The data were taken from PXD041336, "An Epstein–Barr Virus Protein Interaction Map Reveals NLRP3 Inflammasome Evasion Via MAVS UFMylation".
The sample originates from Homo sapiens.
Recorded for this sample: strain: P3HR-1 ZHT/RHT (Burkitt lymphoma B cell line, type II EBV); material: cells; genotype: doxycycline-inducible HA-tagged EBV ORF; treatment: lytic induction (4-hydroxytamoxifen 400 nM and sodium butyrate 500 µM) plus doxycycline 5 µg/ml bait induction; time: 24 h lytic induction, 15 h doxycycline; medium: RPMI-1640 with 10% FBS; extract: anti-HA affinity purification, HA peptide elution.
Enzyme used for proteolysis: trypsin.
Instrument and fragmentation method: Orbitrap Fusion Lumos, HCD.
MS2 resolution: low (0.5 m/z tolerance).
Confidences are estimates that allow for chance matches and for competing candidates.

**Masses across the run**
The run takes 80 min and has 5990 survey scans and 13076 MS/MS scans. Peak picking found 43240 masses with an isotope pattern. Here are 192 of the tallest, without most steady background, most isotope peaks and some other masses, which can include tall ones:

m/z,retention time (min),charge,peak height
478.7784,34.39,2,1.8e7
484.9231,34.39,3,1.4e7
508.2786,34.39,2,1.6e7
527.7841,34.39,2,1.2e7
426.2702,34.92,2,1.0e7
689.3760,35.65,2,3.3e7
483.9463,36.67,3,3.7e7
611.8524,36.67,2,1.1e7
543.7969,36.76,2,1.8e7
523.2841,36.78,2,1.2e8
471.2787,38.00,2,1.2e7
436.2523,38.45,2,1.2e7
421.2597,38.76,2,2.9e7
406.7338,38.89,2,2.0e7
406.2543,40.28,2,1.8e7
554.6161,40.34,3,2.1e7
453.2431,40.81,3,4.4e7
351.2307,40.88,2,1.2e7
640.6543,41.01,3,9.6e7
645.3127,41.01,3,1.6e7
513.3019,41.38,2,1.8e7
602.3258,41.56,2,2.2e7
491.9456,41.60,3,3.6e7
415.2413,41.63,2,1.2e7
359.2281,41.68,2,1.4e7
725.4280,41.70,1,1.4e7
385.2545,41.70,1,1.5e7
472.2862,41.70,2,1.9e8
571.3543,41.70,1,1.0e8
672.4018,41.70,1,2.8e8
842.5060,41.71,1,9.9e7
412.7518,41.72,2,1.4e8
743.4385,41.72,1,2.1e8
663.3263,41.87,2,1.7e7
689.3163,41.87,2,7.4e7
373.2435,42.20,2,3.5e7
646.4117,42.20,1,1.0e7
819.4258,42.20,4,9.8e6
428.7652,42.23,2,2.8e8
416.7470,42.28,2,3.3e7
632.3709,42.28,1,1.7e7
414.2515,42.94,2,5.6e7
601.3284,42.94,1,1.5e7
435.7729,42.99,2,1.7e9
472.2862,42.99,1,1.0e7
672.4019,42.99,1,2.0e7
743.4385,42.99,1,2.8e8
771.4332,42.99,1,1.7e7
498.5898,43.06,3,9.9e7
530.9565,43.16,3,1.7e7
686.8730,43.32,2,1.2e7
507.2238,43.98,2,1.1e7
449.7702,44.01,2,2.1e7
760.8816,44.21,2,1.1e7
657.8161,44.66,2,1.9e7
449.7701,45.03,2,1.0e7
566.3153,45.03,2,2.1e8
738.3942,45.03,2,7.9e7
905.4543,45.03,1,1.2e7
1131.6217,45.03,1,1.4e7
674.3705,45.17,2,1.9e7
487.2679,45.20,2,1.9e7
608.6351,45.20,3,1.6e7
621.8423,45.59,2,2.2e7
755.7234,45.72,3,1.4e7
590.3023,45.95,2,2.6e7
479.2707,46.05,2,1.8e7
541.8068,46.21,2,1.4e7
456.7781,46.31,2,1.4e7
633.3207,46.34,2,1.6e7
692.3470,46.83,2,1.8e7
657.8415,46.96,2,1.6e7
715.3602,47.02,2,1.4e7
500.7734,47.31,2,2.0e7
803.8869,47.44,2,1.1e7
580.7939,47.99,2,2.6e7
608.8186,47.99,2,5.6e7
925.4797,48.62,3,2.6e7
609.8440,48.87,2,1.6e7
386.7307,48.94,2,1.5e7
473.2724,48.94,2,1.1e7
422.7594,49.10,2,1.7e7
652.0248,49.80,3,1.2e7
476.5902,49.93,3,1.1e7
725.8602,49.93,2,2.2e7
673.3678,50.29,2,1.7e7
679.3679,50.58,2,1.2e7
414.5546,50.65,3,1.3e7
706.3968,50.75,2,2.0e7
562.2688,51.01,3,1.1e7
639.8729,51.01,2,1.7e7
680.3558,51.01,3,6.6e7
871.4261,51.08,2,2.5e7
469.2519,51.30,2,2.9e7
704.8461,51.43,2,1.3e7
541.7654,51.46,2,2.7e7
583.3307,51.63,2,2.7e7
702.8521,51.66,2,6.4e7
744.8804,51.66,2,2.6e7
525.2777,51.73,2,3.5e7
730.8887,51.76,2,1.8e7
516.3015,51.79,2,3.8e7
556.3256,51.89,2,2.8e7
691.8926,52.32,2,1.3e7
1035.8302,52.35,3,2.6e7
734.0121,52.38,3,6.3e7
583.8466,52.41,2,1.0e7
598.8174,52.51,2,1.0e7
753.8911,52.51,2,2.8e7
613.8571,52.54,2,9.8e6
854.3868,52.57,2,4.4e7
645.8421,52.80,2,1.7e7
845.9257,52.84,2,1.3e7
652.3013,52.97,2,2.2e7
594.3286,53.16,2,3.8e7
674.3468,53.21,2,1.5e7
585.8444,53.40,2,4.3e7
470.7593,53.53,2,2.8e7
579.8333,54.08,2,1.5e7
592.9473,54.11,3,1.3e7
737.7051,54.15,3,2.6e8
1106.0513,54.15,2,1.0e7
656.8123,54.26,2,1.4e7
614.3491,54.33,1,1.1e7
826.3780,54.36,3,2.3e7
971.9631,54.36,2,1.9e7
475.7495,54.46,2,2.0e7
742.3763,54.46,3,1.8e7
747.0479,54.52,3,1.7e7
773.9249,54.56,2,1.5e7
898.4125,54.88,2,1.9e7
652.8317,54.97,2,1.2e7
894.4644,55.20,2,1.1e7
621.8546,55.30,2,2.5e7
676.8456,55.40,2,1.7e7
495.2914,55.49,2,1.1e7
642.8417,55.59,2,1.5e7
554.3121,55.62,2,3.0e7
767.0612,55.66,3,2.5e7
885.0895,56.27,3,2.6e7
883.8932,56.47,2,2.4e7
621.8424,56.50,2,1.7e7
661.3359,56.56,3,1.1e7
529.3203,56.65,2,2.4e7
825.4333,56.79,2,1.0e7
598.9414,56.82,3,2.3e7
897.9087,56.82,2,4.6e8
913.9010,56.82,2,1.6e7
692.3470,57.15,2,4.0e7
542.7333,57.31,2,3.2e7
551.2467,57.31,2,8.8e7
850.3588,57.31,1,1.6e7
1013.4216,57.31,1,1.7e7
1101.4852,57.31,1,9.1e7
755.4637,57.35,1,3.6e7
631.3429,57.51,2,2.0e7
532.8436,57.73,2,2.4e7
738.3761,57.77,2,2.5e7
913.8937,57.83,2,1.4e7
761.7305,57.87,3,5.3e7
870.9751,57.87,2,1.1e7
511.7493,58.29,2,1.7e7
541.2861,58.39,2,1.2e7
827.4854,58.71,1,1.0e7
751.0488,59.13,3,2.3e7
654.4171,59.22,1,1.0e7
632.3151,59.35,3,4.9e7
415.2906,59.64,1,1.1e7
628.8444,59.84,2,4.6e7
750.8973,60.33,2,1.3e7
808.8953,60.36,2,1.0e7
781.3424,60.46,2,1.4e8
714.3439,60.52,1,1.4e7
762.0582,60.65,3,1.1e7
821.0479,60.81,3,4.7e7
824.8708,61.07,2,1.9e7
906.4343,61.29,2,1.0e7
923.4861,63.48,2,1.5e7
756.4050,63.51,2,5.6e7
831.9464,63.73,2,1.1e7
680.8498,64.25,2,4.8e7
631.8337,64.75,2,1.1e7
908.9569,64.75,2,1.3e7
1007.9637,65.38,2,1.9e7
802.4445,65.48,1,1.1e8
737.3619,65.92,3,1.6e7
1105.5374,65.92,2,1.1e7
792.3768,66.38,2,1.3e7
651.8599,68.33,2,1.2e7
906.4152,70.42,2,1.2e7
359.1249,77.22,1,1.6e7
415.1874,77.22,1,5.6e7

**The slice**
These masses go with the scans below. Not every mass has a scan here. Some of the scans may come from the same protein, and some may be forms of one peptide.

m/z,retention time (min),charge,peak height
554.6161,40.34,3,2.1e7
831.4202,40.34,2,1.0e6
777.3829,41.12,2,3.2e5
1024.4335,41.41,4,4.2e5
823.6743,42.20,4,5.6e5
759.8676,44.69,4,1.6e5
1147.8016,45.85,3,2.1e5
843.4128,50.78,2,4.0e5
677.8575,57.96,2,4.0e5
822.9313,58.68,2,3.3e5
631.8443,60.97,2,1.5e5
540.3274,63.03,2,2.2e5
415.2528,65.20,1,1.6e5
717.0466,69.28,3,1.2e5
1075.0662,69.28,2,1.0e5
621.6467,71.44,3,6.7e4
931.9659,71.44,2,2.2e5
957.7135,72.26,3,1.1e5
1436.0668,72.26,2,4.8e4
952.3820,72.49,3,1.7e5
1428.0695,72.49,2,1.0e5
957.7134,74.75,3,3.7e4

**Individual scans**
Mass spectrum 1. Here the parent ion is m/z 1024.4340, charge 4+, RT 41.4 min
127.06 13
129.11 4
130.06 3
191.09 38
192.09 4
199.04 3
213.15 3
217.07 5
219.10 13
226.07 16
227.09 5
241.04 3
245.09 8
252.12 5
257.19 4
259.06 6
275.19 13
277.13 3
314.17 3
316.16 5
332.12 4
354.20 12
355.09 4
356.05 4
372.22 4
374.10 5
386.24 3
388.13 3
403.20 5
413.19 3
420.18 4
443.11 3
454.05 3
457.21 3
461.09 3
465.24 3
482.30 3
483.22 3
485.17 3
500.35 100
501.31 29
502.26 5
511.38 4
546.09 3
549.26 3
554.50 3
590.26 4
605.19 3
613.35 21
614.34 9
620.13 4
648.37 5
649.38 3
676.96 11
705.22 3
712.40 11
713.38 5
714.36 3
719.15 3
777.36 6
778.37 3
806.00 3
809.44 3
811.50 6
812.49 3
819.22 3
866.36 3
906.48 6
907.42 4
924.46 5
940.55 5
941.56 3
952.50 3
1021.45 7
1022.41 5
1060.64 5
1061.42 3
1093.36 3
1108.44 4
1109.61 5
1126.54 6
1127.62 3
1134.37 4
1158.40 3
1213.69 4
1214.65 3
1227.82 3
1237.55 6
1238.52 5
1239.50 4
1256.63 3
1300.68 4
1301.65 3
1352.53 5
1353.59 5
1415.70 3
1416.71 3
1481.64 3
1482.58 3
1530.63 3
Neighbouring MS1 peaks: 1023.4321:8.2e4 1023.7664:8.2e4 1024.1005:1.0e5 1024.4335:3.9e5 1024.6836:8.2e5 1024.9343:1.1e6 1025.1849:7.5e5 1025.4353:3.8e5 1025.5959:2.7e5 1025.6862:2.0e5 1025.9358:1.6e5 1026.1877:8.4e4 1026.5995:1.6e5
Ions assigned: y2 +KK 275.19 | y3 +Q 403.20 | y4 +P 500.35 | y5 +I 613.35 | y6 +V 712.40 | y7 +V 811.50 | y8 +E 940.55 | y10 +GE 1126.54 | y11 +S 1213.69 | y12 +S 1300.68 | y13 +D 1415.70 | y14 +D 1530.63 | y19++ 1060.64 | b2 +M[Oxidation]A 219.10 | b3 +P 316.16 | b4 +P 413.19 | b8 866.36 | y2-H2O 257.19 | y3-NH3 386.24 | y10-NH3 1109.61 | a2 191.09 | y4 M+1 501.31 | y5 M+1 614.34 | y6 M+1 713.38 | y7 M+1 812.49 | y8 M+1 941.56 | y10 M+1 1127.62 | y11 M+1 1214.65 | y12 M+1 1301.65
ID: M[Oxidation]APPPKEVEEDSEDEEM[Oxidation]SEDEEDDSSGEEVVIPQKK
Probability correct: 99%
Runners-up: -

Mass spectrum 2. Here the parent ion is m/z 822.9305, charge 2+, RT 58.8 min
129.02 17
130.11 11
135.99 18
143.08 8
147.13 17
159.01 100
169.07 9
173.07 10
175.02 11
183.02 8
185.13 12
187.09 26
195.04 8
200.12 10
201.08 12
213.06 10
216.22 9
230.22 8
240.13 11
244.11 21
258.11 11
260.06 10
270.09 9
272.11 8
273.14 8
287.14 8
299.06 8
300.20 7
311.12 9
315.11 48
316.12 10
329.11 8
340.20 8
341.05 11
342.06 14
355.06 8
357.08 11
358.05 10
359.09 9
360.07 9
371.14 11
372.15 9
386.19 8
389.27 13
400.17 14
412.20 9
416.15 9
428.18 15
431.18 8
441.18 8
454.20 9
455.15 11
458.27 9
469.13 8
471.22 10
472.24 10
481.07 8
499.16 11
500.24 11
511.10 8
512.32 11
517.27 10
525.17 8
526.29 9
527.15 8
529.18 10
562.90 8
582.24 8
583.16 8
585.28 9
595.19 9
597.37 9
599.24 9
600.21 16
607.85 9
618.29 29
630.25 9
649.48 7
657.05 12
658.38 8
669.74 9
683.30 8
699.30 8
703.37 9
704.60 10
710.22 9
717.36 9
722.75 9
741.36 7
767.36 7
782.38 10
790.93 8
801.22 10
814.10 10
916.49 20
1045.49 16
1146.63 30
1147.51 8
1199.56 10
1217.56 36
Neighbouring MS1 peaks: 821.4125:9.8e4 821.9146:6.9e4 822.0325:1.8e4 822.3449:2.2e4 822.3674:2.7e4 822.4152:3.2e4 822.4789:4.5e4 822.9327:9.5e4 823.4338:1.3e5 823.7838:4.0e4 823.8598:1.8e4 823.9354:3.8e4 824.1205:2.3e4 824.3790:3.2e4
Ions assigned: y1 +K 147.13 | y2 +L 260.06 | y3 +E 389.27 | y4 +Q 517.27 | y5 +T 618.29 | y6 +V 717.36 | y8 +AQ 916.49 | y9 +E 1045.49 | y10 +T 1146.63 | y11 +A 1217.56 | b2 +AG 129.02 | b3 +W 315.11 | b4 +L 428.18 | b5 +A 499.16 | b6 +T 600.21 | y3-H2O 371.14 | y4-NH3 500.24 | y11-H2O 1199.56 | b5-H2O 481.07 | b6-H2O 582.24 | b8-H2O 782.38 | a3 287.14 | a4 400.17 | a5 471.22 | precursor-H2O++ 814.10 | W immonium 159.01 | y10 M+1 1147.51
ID: AGWLATEAQVTQELK
Probability correct: 99%
Runners-up: -

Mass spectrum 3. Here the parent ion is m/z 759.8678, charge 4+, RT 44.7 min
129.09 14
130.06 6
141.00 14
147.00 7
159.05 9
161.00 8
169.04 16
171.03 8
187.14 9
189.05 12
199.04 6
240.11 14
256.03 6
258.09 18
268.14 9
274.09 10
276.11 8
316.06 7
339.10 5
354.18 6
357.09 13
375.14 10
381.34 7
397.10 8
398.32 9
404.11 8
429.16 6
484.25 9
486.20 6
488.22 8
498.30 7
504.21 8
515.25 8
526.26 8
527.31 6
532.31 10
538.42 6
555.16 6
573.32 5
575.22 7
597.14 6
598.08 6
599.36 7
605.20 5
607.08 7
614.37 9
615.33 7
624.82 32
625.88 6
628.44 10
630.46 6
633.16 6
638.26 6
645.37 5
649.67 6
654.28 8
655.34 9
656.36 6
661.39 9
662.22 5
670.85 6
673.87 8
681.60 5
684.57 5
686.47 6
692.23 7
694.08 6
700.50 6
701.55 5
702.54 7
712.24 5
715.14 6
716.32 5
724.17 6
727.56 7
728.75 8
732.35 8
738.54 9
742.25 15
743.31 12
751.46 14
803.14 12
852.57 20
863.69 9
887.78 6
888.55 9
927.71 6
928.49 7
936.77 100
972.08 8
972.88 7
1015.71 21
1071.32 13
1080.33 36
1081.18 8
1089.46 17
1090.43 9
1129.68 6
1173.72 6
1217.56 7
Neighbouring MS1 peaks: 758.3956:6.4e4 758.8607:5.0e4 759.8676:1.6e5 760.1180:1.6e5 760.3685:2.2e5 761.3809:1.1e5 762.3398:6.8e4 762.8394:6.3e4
Ions assigned: y1 +K 147.00 | y4 +QKE 532.31 | y5 +E 661.39 | y9 1089.46 | y10 +K 1217.56 | y12++ +EE 738.54 | y13++ +E 803.14 | y14++ +V 852.57 | y16++ +PA 936.77 | y16+++ 624.82 | y17++ +A 972.08 | y18++ +S 1015.71 | y19++ +E 1080.33 | y20++ +V 1129.68 | b2 +TS 189.05 | b4 +SV 375.14 | b5 +L 488.22 | b7 +GM[Oxidation] 692.23 | y1-H2O 129.09 | y4-NH3 515.25 | b2-H2O 171.03 | b4-H2O 357.09 | a2 161.00 | b3-H2O or y2-H2O 258.09 | y2 or b3 276.11 | y9 M+1 1090.43
ID: TSSVLGM[Oxidation]SVESAPAVEEEKGEELEQKEK
Probability correct: 99%
Runners-up: -

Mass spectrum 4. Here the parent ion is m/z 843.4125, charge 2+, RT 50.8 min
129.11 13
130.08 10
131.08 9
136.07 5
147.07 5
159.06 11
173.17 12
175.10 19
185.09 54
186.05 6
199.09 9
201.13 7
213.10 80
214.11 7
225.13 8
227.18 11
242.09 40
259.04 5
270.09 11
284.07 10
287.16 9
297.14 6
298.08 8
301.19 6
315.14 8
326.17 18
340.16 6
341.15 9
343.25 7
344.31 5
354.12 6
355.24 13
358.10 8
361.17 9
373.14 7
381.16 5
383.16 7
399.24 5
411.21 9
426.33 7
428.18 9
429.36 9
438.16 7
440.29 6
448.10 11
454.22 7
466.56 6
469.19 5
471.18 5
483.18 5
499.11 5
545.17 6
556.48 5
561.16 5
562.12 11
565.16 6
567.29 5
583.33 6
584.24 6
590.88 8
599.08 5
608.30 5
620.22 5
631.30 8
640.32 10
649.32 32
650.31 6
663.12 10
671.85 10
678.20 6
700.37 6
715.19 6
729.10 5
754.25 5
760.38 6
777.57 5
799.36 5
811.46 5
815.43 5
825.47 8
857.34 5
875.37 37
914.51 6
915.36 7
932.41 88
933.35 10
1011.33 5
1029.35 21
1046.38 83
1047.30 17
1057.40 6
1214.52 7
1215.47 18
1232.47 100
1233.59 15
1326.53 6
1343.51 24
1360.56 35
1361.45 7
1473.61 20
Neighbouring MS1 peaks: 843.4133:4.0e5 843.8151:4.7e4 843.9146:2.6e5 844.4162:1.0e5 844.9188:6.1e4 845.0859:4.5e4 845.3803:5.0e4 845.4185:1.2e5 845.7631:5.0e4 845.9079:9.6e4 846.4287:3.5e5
Ions assigned: y1 +R 175.10 | y3 +GE 361.17 | y4 +S 448.10 | y5 +N 562.12 | y6 +S 649.32 | y8 +PE 875.37 | y8++ 438.16 | y9 +G 932.41 | y10 +N 1046.38 | y11 +W 1232.47 | y12 +Q 1360.56 | y13 +I 1473.61 | b2 +VI 213.10 | b3 +I 326.17 | b4 +Q 454.22 | b5 +W 640.32 | b6 +N 754.25 | b7 +G 811.46 | y2-NH3 287.16 | y5-NH3 545.17 | y6-H2O 631.30 | y8-H2O 857.34 | y8-H2O++ 429.36 | y9-NH3 915.36 | y10-NH3 1029.35 | y11-H2O 1214.52 | y11-NH3 1215.47 | y12-NH3 1343.51 | y12-H2O++ 671.85 | a2 185.09 | a3 298.08 | a4 426.33 | W immonium 159.06 | y6 M+1 650.31 | y9 M+1 933.35 | y10 M+1 1047.30 | y11 M+1 1233.59 | y12 M+1 1361.45
ID: VIIQWNGPESNSGER
Probability correct: 99%
Runners-up: -

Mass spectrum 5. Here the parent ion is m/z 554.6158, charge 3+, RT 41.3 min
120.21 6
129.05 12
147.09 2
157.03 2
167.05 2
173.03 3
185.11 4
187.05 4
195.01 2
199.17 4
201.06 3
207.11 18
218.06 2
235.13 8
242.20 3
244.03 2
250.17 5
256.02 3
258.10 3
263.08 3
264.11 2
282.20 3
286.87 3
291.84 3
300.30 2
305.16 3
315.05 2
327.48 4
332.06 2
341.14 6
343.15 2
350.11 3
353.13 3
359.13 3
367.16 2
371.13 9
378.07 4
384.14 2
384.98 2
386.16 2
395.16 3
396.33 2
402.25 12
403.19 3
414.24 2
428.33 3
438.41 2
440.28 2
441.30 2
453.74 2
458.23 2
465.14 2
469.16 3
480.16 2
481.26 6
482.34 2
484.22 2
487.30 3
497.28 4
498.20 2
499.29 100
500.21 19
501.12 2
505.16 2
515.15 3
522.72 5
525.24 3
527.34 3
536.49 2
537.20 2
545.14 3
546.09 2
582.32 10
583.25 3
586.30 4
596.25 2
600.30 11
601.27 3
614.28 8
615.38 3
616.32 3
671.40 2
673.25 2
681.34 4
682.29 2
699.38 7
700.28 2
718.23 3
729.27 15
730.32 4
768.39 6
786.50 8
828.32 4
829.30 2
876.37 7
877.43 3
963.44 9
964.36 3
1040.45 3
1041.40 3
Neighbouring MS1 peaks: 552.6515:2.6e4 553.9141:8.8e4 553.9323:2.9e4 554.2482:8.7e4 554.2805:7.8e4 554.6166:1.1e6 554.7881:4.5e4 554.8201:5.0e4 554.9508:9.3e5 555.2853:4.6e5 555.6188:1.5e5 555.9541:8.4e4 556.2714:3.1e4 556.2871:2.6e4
Ions assigned: y1 +K 147.09 | y3 +SA 305.16 | y4 +P 402.25 | y6 +DP 614.28 | y7 +D 729.27 | y8 +F 876.37 | y9 +S 963.44 | b2 +LK 242.20 | b4 +GE 428.33 | b6 +AT 600.30 | b7 +V 699.38 | b8 +S 786.50 | y1-H2O 129.05 | b3-NH3 282.20 | b7-H2O 681.34 | y5 or b5 499.29 | y4 M+1 403.19 | b6 M+1 601.27 | y6 M+1 615.38 | b7-H2O M+1 682.29 | b7 M+1 700.28 | y7 M+1 730.32 | y8 M+1 877.43 | y9 M+1 964.36
ID: LKGEATVSFDDPPSAK
Probability correct: 99%
Runners-up: -

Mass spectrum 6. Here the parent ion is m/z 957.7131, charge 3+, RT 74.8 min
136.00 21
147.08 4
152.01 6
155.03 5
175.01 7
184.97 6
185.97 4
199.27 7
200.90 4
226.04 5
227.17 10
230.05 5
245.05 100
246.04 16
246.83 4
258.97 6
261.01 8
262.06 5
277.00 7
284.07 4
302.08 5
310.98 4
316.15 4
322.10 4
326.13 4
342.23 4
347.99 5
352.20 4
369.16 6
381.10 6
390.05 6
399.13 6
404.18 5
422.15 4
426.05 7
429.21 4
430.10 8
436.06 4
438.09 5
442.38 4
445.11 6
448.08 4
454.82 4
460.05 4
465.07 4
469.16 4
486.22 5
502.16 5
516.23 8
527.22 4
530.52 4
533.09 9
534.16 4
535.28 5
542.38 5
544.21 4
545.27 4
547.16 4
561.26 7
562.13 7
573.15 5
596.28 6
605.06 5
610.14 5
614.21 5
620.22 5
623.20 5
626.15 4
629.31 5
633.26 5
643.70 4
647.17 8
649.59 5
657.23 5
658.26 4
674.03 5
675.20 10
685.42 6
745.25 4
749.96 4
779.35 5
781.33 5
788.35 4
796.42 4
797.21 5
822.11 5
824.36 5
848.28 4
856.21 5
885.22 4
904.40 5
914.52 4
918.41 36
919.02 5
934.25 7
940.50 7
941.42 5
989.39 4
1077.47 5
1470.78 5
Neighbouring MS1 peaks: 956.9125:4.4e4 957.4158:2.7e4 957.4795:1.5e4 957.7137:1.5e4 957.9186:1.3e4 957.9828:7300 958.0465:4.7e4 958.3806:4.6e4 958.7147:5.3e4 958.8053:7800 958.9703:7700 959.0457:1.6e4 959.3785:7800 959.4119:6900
Ions assigned: y2 +PE 245.05 | y3 +A 316.15 | y5 +EA 516.23 | y6 +M 647.17 | b3 +DM[Oxidation]Y 426.05 | b4 +M[Oxidation] 573.15 | b7 +ESE 918.41 | y2-H2O 227.17 | y4-H2O 369.16 | b12-H2O++ 675.20 | Y immonium 136.00
ID: DM[Oxidation]YM[Oxidation]ESEGGDGYLAPENGYLMEAAPE
Probability correct: 90%
Runners-up: -

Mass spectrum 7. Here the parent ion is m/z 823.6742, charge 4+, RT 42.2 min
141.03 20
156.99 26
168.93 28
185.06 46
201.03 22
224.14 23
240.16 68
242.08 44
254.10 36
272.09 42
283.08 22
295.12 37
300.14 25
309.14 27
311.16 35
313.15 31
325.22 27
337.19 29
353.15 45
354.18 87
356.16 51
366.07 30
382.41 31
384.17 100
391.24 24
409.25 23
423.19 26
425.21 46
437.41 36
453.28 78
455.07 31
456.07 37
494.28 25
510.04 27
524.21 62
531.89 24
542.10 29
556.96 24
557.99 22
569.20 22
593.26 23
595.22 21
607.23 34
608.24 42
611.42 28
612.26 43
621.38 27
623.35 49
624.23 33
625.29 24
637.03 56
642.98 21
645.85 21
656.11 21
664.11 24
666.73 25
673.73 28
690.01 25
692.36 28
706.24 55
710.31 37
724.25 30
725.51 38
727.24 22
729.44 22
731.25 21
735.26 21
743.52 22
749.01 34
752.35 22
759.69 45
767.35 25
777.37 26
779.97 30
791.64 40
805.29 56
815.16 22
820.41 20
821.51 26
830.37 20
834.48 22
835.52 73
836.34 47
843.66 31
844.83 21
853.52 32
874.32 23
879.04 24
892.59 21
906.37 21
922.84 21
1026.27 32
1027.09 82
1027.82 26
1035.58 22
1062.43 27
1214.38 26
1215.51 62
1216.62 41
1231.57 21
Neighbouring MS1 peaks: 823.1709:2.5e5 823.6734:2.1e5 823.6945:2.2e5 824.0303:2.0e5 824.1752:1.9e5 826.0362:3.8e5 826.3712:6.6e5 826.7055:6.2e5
Ions assigned: y3 +IHR 425.21 | y14++ 879.04 | y17++ +QVA 1027.82 | b2 +AL 185.06 | b3 +K 313.15 | b4-NH3 409.25
ID: ALKLPNLVDMAAQVAAGM[Oxidation]AYIERM[Oxidation]NYIHR
Probability correct: 50%
Runners-up: ALKLPNLVDM[Oxidation]AAQVAAGMAYIERM[Oxidation]NYIHR, 35%

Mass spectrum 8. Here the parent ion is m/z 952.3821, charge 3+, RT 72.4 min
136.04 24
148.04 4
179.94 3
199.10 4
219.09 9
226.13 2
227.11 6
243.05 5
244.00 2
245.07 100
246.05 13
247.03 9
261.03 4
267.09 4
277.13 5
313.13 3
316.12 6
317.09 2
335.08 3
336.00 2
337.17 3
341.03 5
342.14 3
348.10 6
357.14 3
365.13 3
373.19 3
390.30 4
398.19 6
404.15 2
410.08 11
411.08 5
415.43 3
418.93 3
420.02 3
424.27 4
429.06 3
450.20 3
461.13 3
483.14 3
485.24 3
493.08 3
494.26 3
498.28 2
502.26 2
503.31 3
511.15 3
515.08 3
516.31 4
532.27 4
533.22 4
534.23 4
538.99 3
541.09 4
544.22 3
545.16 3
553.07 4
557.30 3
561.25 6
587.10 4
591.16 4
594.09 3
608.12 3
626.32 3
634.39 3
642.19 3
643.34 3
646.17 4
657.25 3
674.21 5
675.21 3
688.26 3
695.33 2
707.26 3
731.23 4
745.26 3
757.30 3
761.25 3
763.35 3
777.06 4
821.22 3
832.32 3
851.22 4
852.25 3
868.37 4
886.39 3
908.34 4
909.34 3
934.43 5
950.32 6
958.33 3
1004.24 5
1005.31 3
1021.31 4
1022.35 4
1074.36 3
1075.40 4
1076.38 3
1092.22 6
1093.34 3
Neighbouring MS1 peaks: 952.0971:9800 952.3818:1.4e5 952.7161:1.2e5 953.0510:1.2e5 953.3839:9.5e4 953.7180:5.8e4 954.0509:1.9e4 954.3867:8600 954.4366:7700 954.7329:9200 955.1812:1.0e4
Relative to scan 6, the neutral mass is about 15.99 Da lighter. Shared peaks include that scan's y2 and y3. Moved by the same mass: that scan's b3 to 410.08.
Ions assigned: y1 +E 148.04 | y2 +P 245.07 | y3 +A 316.12 | b3 +DMY 410.08 | b4 +M 541.09 | b6 +ES 757.30 | y2-H2O 227.11 | a2 219.09 | Y immonium 136.04
ID: DMYMESEGGDGYLAPENGYLM[Oxidation]EAAPE
Probability correct: 85%
Runners-up: -

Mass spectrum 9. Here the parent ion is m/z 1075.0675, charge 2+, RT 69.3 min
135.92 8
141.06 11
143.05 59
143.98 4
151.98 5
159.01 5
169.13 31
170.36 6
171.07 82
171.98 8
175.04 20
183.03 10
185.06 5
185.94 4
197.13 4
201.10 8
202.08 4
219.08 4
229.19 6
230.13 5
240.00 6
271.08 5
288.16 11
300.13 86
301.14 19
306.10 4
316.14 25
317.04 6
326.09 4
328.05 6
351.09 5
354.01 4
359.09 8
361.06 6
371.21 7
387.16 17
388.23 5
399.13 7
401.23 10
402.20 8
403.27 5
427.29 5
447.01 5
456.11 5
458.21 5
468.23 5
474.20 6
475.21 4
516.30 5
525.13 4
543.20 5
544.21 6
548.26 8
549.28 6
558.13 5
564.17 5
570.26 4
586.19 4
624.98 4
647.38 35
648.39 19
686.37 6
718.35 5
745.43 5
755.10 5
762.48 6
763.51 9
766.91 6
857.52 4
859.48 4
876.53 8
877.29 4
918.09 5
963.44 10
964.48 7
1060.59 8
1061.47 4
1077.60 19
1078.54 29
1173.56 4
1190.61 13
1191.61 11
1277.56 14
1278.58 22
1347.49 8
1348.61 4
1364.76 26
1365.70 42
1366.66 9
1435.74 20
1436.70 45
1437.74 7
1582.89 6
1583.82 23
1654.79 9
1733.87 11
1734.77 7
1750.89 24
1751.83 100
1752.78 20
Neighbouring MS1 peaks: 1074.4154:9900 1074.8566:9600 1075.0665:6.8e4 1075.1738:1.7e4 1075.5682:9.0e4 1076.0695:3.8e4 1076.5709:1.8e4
Ions assigned: y1 +R 175.04 | y2 +L 288.16 | y3 +L 401.23 | y4 +F 548.26 | y5 +V 647.38 | y6 +D 762.48 | y7 +N 876.53 | y8 +S 963.44 | y9 +N 1077.60 | y10 +L 1190.61 | y11 +S 1277.56 | y12 +S 1364.76 | y13 +A 1435.74 | y13++ 718.35 | y14 +F 1582.89 | y16 +PA 1750.89 | b2 +AV 171.07 | b3 +E 300.13 | b4 +V 399.13 | y2-NH3 271.08 | y6-NH3 745.43 | y7-NH3 859.48 | y9-NH3 1060.59 | y10-NH3 1173.56 | y16-NH3 1733.87 | b16-H2O 1583.82 | a2 143.05 | a4 371.21 | a5 468.23 | a7 686.37 | y5 M+1 648.39 | y8 M+1 964.48 | y9-NH3 M+1 1061.47 | y10 M+1 1191.61 | y16-NH3 M+1 1734.77
ID: AVEVPAFASSLNSNDVFLLR
Probability correct: 99%
Runners-up: -

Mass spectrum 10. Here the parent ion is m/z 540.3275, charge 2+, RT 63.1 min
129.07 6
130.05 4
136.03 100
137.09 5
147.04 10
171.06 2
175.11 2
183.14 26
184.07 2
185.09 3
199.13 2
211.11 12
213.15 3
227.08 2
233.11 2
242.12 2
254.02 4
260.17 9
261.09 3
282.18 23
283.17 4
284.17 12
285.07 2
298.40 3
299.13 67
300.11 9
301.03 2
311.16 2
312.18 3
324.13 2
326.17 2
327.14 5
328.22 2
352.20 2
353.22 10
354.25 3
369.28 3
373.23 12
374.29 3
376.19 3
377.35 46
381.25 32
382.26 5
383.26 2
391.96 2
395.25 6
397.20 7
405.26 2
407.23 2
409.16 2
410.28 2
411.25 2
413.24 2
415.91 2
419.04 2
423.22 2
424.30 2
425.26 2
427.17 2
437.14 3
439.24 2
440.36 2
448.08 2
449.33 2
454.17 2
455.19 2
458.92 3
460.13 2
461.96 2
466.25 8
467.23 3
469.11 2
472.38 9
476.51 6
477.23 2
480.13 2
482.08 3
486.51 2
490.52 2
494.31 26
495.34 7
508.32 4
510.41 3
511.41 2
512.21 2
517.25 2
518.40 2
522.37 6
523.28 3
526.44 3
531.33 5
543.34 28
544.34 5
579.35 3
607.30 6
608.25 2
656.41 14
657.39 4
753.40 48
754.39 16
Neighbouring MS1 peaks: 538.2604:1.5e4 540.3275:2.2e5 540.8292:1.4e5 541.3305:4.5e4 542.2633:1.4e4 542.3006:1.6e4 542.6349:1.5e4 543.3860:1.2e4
Ions assigned: y1 +K 147.04 | y2 +L 260.17 | y3 +L 373.23 | y4 +V 472.38 | y5 +A 543.34 | y6 +I 656.41 | y7 +P 753.40 | y7++ 377.35 | b2 +YY 327.14 | y1-H2O 129.07 | y2-H2O 242.12 | a2 299.13 | y3 M+1 374.29 | y5 M+1 544.34 | y6 M+1 657.39 | y7 M+1 754.39
ID: YYPIAVLLK
Probability correct: 99%
Runners-up: -

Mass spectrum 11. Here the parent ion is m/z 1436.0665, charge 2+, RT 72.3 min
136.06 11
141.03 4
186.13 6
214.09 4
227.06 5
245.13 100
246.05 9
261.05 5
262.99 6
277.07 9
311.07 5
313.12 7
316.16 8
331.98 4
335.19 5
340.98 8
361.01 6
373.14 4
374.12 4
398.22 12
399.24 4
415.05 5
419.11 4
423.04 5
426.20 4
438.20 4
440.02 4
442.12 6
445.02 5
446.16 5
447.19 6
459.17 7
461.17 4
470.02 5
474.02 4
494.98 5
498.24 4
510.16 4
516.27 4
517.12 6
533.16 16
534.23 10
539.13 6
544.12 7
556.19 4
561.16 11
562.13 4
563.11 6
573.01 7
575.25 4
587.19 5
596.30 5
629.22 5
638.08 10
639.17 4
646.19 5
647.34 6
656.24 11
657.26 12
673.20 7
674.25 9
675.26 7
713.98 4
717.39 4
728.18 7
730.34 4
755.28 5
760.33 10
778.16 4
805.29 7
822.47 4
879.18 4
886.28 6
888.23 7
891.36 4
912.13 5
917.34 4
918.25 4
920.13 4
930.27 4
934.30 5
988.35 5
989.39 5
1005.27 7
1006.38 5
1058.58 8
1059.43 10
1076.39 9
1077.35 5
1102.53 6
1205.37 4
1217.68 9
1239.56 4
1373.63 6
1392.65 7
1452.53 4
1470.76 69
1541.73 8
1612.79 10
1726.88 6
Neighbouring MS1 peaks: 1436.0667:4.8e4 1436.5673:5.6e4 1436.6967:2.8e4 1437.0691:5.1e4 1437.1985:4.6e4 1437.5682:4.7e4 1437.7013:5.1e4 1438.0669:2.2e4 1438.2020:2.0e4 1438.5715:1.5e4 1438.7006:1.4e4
The same neutral mass as scan 6, at another charge, but 3 min earlier. The peaks in common include scan 6's b3, b4, b7, y2, y3, y5 and y6.
Ions assigned: y2 +PE 245.13 | y3 +A 316.16 | y5 +EA 516.27 | y6 +M 647.34 | y7 +L 760.33 | b2 +DM[Oxidation] 262.99 | b3 +Y 426.20 | b4 +M[Oxidation] 573.01 | b7 +ESE 918.25 | y2-H2O 227.06 | y5-H2O 498.24 | y6-H2O 629.22 | y10-H2O 1076.39 | y13-H2O 1373.63 | a3 398.22 | a5 674.25 | a13 1452.53 | Y immonium 136.06 | y10-H2O M+1 1077.35
ID: DM[Oxidation]YM[Oxidation]ESEGGDGYLAPENGYLMEAAPE
Probability correct: 90%
Runners-up: -

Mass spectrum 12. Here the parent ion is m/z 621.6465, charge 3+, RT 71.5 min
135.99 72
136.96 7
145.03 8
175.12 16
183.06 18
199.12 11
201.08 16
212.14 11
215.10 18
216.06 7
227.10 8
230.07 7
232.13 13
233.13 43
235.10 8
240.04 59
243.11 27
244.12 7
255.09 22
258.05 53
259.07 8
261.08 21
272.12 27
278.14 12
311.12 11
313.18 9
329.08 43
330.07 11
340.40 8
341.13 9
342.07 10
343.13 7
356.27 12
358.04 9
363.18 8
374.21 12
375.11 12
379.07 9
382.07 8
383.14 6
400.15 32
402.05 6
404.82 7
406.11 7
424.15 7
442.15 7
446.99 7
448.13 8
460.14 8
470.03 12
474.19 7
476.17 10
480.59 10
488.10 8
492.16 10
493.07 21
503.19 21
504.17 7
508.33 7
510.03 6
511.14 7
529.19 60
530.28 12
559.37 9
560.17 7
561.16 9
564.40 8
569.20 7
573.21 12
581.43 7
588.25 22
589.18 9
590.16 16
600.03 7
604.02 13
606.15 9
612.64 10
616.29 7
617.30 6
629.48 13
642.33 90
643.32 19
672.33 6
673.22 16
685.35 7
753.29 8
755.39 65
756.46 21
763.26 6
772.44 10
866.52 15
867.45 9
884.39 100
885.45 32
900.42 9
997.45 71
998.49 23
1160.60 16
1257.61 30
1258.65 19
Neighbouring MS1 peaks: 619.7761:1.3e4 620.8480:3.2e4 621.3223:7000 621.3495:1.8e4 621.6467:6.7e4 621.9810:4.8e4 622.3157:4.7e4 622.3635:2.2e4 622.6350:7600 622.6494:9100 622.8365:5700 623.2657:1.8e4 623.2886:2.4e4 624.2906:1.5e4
Ions assigned: y1 +R 175.12 | y2 +P 272.12 | y3 +Q 400.15 | y4 +E 529.19 | y5 +I 642.33 | y6 +I 755.39 | y7 +E 884.39 | y8 +I 997.45 | y9 +Y 1160.60 | y10 +P 1257.61 | y10++ 629.48 | b2 +[Acetyl]-AS 201.08 | b3 +G 258.05 | b4 +A 329.08 | b5 +Y 492.16 | b6 +N 606.15 | y2-NH3 255.09 | y3-H2O 382.07 | y4-H2O 511.14 | b2-H2O 183.06 | b3-H2O 240.04 | b4-H2O 311.12 | b5-H2O 474.19 | b6-H2O 588.25 | a3 230.07 | Y immonium 135.99 | y4 M+1 530.28 | y5 M+1 643.32 | y6 M+1 756.46 | y7 M+1 885.45 | y8 M+1 998.49 | y10 M+1 1258.65
ID: [Acetyl]-ASGAYNPYIEIIEQPR
Probability correct: 99%
Runners-up: -

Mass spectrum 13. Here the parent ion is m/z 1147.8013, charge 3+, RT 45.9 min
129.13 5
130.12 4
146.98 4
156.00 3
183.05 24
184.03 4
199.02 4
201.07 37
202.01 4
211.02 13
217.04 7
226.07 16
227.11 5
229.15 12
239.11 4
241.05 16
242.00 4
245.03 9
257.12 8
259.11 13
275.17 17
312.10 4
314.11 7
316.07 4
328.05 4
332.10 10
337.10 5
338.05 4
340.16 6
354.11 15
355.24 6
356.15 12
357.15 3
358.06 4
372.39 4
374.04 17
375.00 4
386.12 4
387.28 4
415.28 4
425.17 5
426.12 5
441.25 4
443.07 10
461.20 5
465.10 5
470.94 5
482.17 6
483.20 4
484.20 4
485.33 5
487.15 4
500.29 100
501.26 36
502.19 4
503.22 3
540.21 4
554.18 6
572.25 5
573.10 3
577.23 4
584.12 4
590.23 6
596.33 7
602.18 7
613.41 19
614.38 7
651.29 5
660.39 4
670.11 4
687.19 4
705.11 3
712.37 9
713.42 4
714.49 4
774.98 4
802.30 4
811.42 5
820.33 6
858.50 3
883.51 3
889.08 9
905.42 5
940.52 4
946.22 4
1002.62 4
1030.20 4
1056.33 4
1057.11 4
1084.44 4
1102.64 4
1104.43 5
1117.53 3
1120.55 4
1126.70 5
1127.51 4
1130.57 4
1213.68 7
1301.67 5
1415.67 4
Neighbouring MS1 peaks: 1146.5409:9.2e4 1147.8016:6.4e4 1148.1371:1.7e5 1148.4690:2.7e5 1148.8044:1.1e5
Compared with scan 1, the neutral mass is about 653.32 Da lighter. The peaks in common include scan 1's y4, y5, y6, y7, y8, y10, y11 and y13.
Ions assigned: y2 +KK 275.17 | y4 +PQ 500.29 | y5 +I 613.41 | y6 +V 712.37 | y7 +V 811.42 | y8 +E 940.52 | y10 +GE 1126.70 | y11 +S 1213.68 | y13 +DS 1415.67 | b2 +EV 229.15 | b3 +E 358.06 | b4 +E 487.15 | b5 +D 602.18 | y2-H2O 257.12 | b2-H2O 211.02 | b3-H2O 340.16 | a2 201.07 | y4 M+1 501.26 | y5 M+1 614.38 | y6 M+1 713.42
ID: EVEEDSEDEEMSEDEEDDSSGEEVVIPQKK
Probability correct: 99%
Runners-up: -

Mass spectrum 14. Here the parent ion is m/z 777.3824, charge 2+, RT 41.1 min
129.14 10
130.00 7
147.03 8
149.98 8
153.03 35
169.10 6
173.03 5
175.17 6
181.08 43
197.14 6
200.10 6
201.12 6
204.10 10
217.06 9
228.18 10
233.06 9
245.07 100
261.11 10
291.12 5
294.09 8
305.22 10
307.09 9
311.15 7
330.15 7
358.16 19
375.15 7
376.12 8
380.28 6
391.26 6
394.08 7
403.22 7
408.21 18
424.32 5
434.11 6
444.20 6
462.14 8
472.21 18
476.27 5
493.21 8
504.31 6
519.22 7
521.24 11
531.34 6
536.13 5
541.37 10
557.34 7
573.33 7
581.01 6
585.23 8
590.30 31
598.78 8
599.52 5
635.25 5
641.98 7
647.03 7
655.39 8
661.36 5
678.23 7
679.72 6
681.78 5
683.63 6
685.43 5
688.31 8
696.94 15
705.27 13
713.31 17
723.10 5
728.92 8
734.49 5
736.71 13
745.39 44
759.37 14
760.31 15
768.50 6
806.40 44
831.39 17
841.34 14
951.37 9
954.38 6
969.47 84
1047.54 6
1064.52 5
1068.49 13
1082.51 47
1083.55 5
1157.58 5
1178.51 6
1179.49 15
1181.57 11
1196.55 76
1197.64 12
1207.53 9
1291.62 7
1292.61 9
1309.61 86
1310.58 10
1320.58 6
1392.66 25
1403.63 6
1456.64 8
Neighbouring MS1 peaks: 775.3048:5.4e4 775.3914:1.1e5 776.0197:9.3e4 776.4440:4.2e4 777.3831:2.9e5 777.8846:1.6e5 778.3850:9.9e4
Ions assigned: y1 +K 147.03 | y2 +G 204.10 | y3 +T 305.22 | y4 +E 434.11 | y5 +R 590.30 | y6 +D 705.27 | y7 +T 806.40 | y8 +Y 969.47 | y9 +L 1082.51 | y10 +N 1196.55 | y10++ 598.78 | y11 +I 1309.61 | y11++ 655.39 | y12 +M[Oxidation] 1456.64 | y12++ 728.92 | b2 +PM[Oxidation] 245.07 | b3 +I 358.16 | b4 +N 472.21 | b5 +L 585.23 | y1-H2O 129.14 | y5-NH3 573.33 | y6-NH3 688.31 | y8-H2O 951.37 | y9-H2O 1064.52 | y10-H2O 1178.51 | y10-NH3 1179.49 | y11-H2O 1291.62 | y11-NH3 1292.61 | b7-H2O 831.39 | a2 217.06 | a3 330.15 | a4 444.20 | a5 557.34 | precursor-H2O++ 768.50 | y9 M+1 1083.55 | y10 M+1 1197.64 | y11 M+1 1310.58
ID: PM[Oxidation]INLYTDRETGK
Probability correct: 99%
Runners-up: -

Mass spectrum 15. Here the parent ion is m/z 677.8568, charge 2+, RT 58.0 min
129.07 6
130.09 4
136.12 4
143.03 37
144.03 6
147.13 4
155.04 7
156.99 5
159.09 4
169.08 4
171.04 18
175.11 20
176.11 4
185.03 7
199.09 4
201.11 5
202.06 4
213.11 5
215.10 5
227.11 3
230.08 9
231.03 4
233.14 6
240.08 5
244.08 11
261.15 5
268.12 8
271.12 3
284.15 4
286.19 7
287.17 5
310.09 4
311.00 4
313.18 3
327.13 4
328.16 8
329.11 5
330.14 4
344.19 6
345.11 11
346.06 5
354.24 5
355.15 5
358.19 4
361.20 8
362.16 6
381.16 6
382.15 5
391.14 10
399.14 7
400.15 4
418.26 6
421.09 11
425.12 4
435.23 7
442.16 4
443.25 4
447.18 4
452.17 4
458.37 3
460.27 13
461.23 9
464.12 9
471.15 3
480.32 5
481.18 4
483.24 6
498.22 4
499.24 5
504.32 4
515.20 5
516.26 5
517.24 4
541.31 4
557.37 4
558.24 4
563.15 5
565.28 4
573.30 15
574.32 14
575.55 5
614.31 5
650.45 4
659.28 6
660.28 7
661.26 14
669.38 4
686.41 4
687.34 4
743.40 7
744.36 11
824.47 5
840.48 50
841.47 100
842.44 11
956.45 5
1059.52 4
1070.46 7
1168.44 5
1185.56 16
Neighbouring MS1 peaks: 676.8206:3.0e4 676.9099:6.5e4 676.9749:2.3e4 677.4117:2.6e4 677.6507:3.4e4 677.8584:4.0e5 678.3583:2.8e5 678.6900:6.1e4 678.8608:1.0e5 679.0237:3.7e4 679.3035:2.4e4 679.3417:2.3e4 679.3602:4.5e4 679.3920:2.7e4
Ions assigned: y1 +R 175.11 | y2 +W 361.20 | y3 +V 460.27 | y4 +I 573.30 | y5 +I 686.41 | y6 +G 743.40 | y7 +P 840.48 | y7++ 421.09 | b2 +AV 171.04 | b3 +D 286.19 | b5 +ND 515.20 | y2-NH3 344.19 | y3-NH3 443.25 | b3-H2O 268.12 | b5-NH3 498.22 | a2 143.03 | W immonium 159.09
ID: AVDNDPGIIVWR
Probability correct: 99%
Runners-up: -

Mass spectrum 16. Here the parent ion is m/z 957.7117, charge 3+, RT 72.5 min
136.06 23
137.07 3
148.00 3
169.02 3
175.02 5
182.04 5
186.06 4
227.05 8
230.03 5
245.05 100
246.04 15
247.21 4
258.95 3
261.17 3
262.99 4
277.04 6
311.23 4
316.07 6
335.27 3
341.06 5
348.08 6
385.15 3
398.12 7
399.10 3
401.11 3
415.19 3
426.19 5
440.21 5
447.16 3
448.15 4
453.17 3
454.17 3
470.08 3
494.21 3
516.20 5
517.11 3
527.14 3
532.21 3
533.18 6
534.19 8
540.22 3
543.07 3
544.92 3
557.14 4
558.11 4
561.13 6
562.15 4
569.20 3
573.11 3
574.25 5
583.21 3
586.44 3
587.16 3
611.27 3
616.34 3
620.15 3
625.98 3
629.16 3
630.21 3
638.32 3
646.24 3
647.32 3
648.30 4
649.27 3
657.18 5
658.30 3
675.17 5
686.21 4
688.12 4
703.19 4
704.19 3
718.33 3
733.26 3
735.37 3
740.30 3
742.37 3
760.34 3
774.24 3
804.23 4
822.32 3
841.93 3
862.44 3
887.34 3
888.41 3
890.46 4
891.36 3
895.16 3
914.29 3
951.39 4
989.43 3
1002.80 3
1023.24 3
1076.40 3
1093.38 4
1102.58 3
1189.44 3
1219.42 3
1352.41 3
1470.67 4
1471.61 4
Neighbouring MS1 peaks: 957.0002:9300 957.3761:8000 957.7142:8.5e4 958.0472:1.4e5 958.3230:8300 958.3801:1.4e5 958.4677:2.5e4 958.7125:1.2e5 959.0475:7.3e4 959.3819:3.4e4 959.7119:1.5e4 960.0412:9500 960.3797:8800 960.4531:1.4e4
Same precursor as scan 6, but 2 min earlier. Shared peaks include scan 6's b4, y2, y3 and y5.
Ions assigned: y1 +E 148.00 | y2 +P 245.05 | y3 +A 316.07 | y5 +EA 516.20 | y7 +LM 760.34 | b2 +DM[Oxidation] 262.99 | b4 +YM[Oxidation] 573.11 | y2-H2O 227.05 | a3 398.12 | Y immonium 136.06
ID: DM[Oxidation]YM[Oxidation]ESEGGDGYLAPENGYLMEAAPE
Probability correct: 85%
Runners-up: -

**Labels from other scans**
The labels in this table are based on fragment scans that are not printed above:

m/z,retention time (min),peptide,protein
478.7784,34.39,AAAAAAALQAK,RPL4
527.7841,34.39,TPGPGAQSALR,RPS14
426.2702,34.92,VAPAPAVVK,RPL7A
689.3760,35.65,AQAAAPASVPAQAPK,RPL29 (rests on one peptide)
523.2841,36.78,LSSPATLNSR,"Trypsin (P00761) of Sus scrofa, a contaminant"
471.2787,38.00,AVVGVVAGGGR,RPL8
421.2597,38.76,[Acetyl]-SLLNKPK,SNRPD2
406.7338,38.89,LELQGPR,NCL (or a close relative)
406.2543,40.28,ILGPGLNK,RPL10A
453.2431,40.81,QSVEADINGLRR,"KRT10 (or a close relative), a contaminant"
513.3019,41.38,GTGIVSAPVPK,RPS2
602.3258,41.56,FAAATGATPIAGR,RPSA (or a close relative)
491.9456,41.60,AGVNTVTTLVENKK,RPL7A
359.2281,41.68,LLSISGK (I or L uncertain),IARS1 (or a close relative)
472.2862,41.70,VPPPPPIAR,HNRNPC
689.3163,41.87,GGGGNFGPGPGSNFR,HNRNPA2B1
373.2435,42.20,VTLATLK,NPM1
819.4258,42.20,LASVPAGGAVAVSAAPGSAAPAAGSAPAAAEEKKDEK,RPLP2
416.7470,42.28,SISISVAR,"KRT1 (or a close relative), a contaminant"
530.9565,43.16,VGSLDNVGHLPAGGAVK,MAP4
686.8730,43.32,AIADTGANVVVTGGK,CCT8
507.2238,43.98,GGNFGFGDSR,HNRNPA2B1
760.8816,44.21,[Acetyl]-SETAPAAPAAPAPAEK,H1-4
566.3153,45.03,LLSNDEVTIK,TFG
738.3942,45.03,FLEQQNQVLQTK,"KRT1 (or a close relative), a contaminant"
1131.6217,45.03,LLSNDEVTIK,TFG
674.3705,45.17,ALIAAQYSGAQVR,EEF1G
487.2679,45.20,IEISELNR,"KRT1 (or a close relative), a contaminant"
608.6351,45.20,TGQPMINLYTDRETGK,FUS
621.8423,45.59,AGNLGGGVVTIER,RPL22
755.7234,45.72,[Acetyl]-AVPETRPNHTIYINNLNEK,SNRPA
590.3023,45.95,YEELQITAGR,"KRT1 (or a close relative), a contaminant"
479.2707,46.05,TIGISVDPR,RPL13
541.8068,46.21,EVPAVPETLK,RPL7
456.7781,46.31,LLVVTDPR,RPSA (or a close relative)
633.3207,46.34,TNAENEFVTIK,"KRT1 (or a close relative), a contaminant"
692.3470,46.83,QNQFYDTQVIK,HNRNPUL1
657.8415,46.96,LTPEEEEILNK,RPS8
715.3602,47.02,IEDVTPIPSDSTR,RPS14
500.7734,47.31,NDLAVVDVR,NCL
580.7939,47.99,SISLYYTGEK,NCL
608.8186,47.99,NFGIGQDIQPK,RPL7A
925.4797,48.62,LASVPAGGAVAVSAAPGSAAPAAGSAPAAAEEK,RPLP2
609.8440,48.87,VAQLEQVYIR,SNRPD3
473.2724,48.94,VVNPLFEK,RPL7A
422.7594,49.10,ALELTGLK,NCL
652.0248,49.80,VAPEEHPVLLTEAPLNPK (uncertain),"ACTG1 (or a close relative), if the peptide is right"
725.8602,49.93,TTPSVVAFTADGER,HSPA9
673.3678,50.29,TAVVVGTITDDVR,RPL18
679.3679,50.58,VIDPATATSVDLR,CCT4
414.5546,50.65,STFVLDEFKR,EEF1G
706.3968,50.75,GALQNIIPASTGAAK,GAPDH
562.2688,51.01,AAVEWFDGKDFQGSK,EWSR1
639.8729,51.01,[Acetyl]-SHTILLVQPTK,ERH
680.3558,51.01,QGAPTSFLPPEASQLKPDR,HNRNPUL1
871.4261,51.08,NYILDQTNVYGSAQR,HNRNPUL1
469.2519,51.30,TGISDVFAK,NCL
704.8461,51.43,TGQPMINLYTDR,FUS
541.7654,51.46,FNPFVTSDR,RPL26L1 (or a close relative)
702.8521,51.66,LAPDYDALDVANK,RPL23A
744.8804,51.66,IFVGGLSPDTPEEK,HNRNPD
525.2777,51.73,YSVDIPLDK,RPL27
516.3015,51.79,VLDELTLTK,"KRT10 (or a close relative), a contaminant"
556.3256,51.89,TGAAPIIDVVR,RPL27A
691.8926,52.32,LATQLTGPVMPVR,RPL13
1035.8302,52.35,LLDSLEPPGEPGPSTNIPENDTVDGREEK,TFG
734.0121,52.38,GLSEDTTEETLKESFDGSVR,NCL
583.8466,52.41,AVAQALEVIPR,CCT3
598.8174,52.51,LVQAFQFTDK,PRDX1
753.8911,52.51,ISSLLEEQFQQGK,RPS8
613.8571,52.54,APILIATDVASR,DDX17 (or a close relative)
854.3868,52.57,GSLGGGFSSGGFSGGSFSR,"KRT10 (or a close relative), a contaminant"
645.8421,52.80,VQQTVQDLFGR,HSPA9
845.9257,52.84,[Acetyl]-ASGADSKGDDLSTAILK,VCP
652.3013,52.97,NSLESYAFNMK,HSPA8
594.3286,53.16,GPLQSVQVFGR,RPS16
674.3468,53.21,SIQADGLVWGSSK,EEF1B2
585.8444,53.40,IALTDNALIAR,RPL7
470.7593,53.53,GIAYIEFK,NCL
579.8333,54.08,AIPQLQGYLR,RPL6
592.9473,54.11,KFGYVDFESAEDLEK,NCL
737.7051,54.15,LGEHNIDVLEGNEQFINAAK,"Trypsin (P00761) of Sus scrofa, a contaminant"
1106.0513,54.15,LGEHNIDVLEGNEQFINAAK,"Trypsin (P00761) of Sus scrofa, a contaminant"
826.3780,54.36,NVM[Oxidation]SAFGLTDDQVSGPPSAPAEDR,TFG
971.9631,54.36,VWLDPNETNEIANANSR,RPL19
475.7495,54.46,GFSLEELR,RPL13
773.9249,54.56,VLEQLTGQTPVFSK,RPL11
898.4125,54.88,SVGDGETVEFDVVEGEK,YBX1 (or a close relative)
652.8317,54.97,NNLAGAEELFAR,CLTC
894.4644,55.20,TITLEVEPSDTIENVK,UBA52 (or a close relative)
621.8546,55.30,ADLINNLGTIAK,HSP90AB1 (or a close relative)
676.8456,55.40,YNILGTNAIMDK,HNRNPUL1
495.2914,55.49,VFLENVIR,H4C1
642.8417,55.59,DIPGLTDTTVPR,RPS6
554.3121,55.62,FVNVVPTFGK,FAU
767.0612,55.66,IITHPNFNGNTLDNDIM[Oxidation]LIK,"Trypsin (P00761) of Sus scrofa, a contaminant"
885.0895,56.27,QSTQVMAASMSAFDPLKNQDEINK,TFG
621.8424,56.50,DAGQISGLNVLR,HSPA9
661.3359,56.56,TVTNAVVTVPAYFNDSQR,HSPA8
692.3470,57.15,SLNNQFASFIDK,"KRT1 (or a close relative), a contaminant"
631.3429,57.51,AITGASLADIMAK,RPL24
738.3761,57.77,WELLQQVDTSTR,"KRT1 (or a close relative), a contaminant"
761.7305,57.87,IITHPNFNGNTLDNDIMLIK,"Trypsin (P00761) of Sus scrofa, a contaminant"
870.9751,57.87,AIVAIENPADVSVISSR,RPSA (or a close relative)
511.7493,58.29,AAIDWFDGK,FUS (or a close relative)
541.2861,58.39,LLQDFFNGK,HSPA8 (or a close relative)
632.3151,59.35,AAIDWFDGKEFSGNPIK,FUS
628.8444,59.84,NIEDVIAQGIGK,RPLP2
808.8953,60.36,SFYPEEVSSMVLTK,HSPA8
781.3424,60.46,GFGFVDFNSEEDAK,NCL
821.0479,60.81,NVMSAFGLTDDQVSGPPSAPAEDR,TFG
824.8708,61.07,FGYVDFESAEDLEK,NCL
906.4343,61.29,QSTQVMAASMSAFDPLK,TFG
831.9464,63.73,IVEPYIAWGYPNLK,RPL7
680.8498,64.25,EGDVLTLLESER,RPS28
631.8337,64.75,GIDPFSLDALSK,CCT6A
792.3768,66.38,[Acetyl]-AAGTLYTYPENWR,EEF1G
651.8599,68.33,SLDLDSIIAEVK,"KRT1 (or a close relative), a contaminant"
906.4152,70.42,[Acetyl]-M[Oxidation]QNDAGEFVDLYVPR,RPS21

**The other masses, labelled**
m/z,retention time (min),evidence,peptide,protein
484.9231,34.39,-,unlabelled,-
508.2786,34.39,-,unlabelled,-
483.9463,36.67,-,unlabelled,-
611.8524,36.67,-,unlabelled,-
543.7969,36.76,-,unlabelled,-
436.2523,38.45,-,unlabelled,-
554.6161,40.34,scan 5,LKGEATVSFDDPPSAK,FUS
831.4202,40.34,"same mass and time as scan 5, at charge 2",LKGEATVSFDDPPSAK,FUS
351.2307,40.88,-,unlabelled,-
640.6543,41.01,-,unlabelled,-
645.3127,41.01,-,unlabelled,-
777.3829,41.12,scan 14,PM[Oxidation]INLYTDRETGK,FUS
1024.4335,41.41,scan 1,M[Oxidation]APPPKEVEEDSEDEEM[Oxidation]SEDEEDDSSGEEVVIPQKK,NCL
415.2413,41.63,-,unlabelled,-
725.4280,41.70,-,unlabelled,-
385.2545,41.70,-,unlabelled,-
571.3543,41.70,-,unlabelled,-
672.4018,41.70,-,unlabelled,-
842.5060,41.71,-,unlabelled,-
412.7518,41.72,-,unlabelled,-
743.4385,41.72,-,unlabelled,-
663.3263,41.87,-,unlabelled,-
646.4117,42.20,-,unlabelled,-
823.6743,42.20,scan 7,ALKLPNLVDMAAQVAAGM[Oxidation]AYIERM[Oxidation]NYIHR (site uncertain),FYN
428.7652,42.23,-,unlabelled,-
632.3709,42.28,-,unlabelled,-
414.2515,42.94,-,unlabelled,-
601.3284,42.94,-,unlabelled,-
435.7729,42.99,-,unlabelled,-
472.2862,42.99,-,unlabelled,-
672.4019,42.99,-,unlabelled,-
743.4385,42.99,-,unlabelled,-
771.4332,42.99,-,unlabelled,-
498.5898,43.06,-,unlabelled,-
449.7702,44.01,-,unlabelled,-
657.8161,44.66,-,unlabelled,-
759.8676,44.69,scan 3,TSSVLGM[Oxidation]SVESAPAVEEEKGEELEQKEK,TP53BP1
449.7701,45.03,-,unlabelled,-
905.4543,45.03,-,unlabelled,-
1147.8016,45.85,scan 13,EVEEDSEDEEMSEDEEDDSSGEEVVIPQKK,NCL
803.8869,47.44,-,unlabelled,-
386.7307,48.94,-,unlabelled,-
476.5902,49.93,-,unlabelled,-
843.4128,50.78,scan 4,VIIQWNGPESNSGER,AVIL
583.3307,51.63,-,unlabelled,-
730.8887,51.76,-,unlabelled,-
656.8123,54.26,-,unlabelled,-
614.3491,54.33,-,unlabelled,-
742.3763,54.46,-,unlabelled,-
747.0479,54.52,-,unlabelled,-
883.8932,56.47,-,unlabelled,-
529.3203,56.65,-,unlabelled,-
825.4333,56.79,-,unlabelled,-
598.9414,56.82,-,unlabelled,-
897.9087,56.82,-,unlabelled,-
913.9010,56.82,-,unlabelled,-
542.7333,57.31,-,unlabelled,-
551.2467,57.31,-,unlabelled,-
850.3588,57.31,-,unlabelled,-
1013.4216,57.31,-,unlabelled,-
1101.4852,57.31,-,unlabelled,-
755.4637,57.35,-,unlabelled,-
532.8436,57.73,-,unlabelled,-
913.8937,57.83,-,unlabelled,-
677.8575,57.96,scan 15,AVDNDPGIIVWR,AVIL
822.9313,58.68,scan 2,AGWLATEAQVTQELK,TUT1
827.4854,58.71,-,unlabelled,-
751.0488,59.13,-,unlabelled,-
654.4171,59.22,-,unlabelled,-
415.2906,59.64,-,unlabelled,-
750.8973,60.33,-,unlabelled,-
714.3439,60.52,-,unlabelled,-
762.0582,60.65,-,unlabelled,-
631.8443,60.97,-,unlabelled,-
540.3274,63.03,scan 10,YYPIAVLLK,AVIL
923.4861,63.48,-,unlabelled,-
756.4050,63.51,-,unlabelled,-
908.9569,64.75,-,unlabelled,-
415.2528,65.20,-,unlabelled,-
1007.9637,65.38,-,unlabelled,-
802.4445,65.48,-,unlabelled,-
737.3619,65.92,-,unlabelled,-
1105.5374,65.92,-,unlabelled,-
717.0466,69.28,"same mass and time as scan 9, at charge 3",AVEVPAFASSLNSNDVFLLR,AVIL
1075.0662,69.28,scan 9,AVEVPAFASSLNSNDVFLLR,AVIL
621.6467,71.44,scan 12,[Acetyl]-ASGAYNPYIEIIEQPR,REL
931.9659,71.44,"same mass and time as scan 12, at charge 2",[Acetyl]-ASGAYNPYIEIIEQPR,REL
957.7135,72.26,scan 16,DM[Oxidation]YM[Oxidation]ESEGGDGYLAPENGYLMEAAPE,SNRNP70
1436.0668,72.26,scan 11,DM[Oxidation]YM[Oxidation]ESEGGDGYLAPENGYLMEAAPE,SNRNP70
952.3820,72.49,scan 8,DMYMESEGGDGYLAPENGYLM[Oxidation]EAAPE,SNRNP70
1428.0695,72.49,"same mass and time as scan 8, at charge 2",DMYMESEGGDGYLAPENGYLM[Oxidation]EAAPE,SNRNP70
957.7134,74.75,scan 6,DM[Oxidation]YM[Oxidation]ESEGGDGYLAPENGYLMEAAPE,SNRNP70
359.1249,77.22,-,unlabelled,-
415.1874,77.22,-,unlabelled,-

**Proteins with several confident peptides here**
- Scans 1 and 13: 2 peptides of Nucleolin (NCL, P19338). These scans cover residues 17-52 of its 710 residues.
- Scans 4, 9, 10 and 15: 4 peptides of Advillin (AVIL, O75366). These scans cover residues 9-20, 170-184, 527-546 and 758-766 of its 819 residues.
- Scans 5 and 14: 2 peptides of RNA-binding protein FUS (FUS, P35637). These scans cover residues 320-348 of its 526 residues.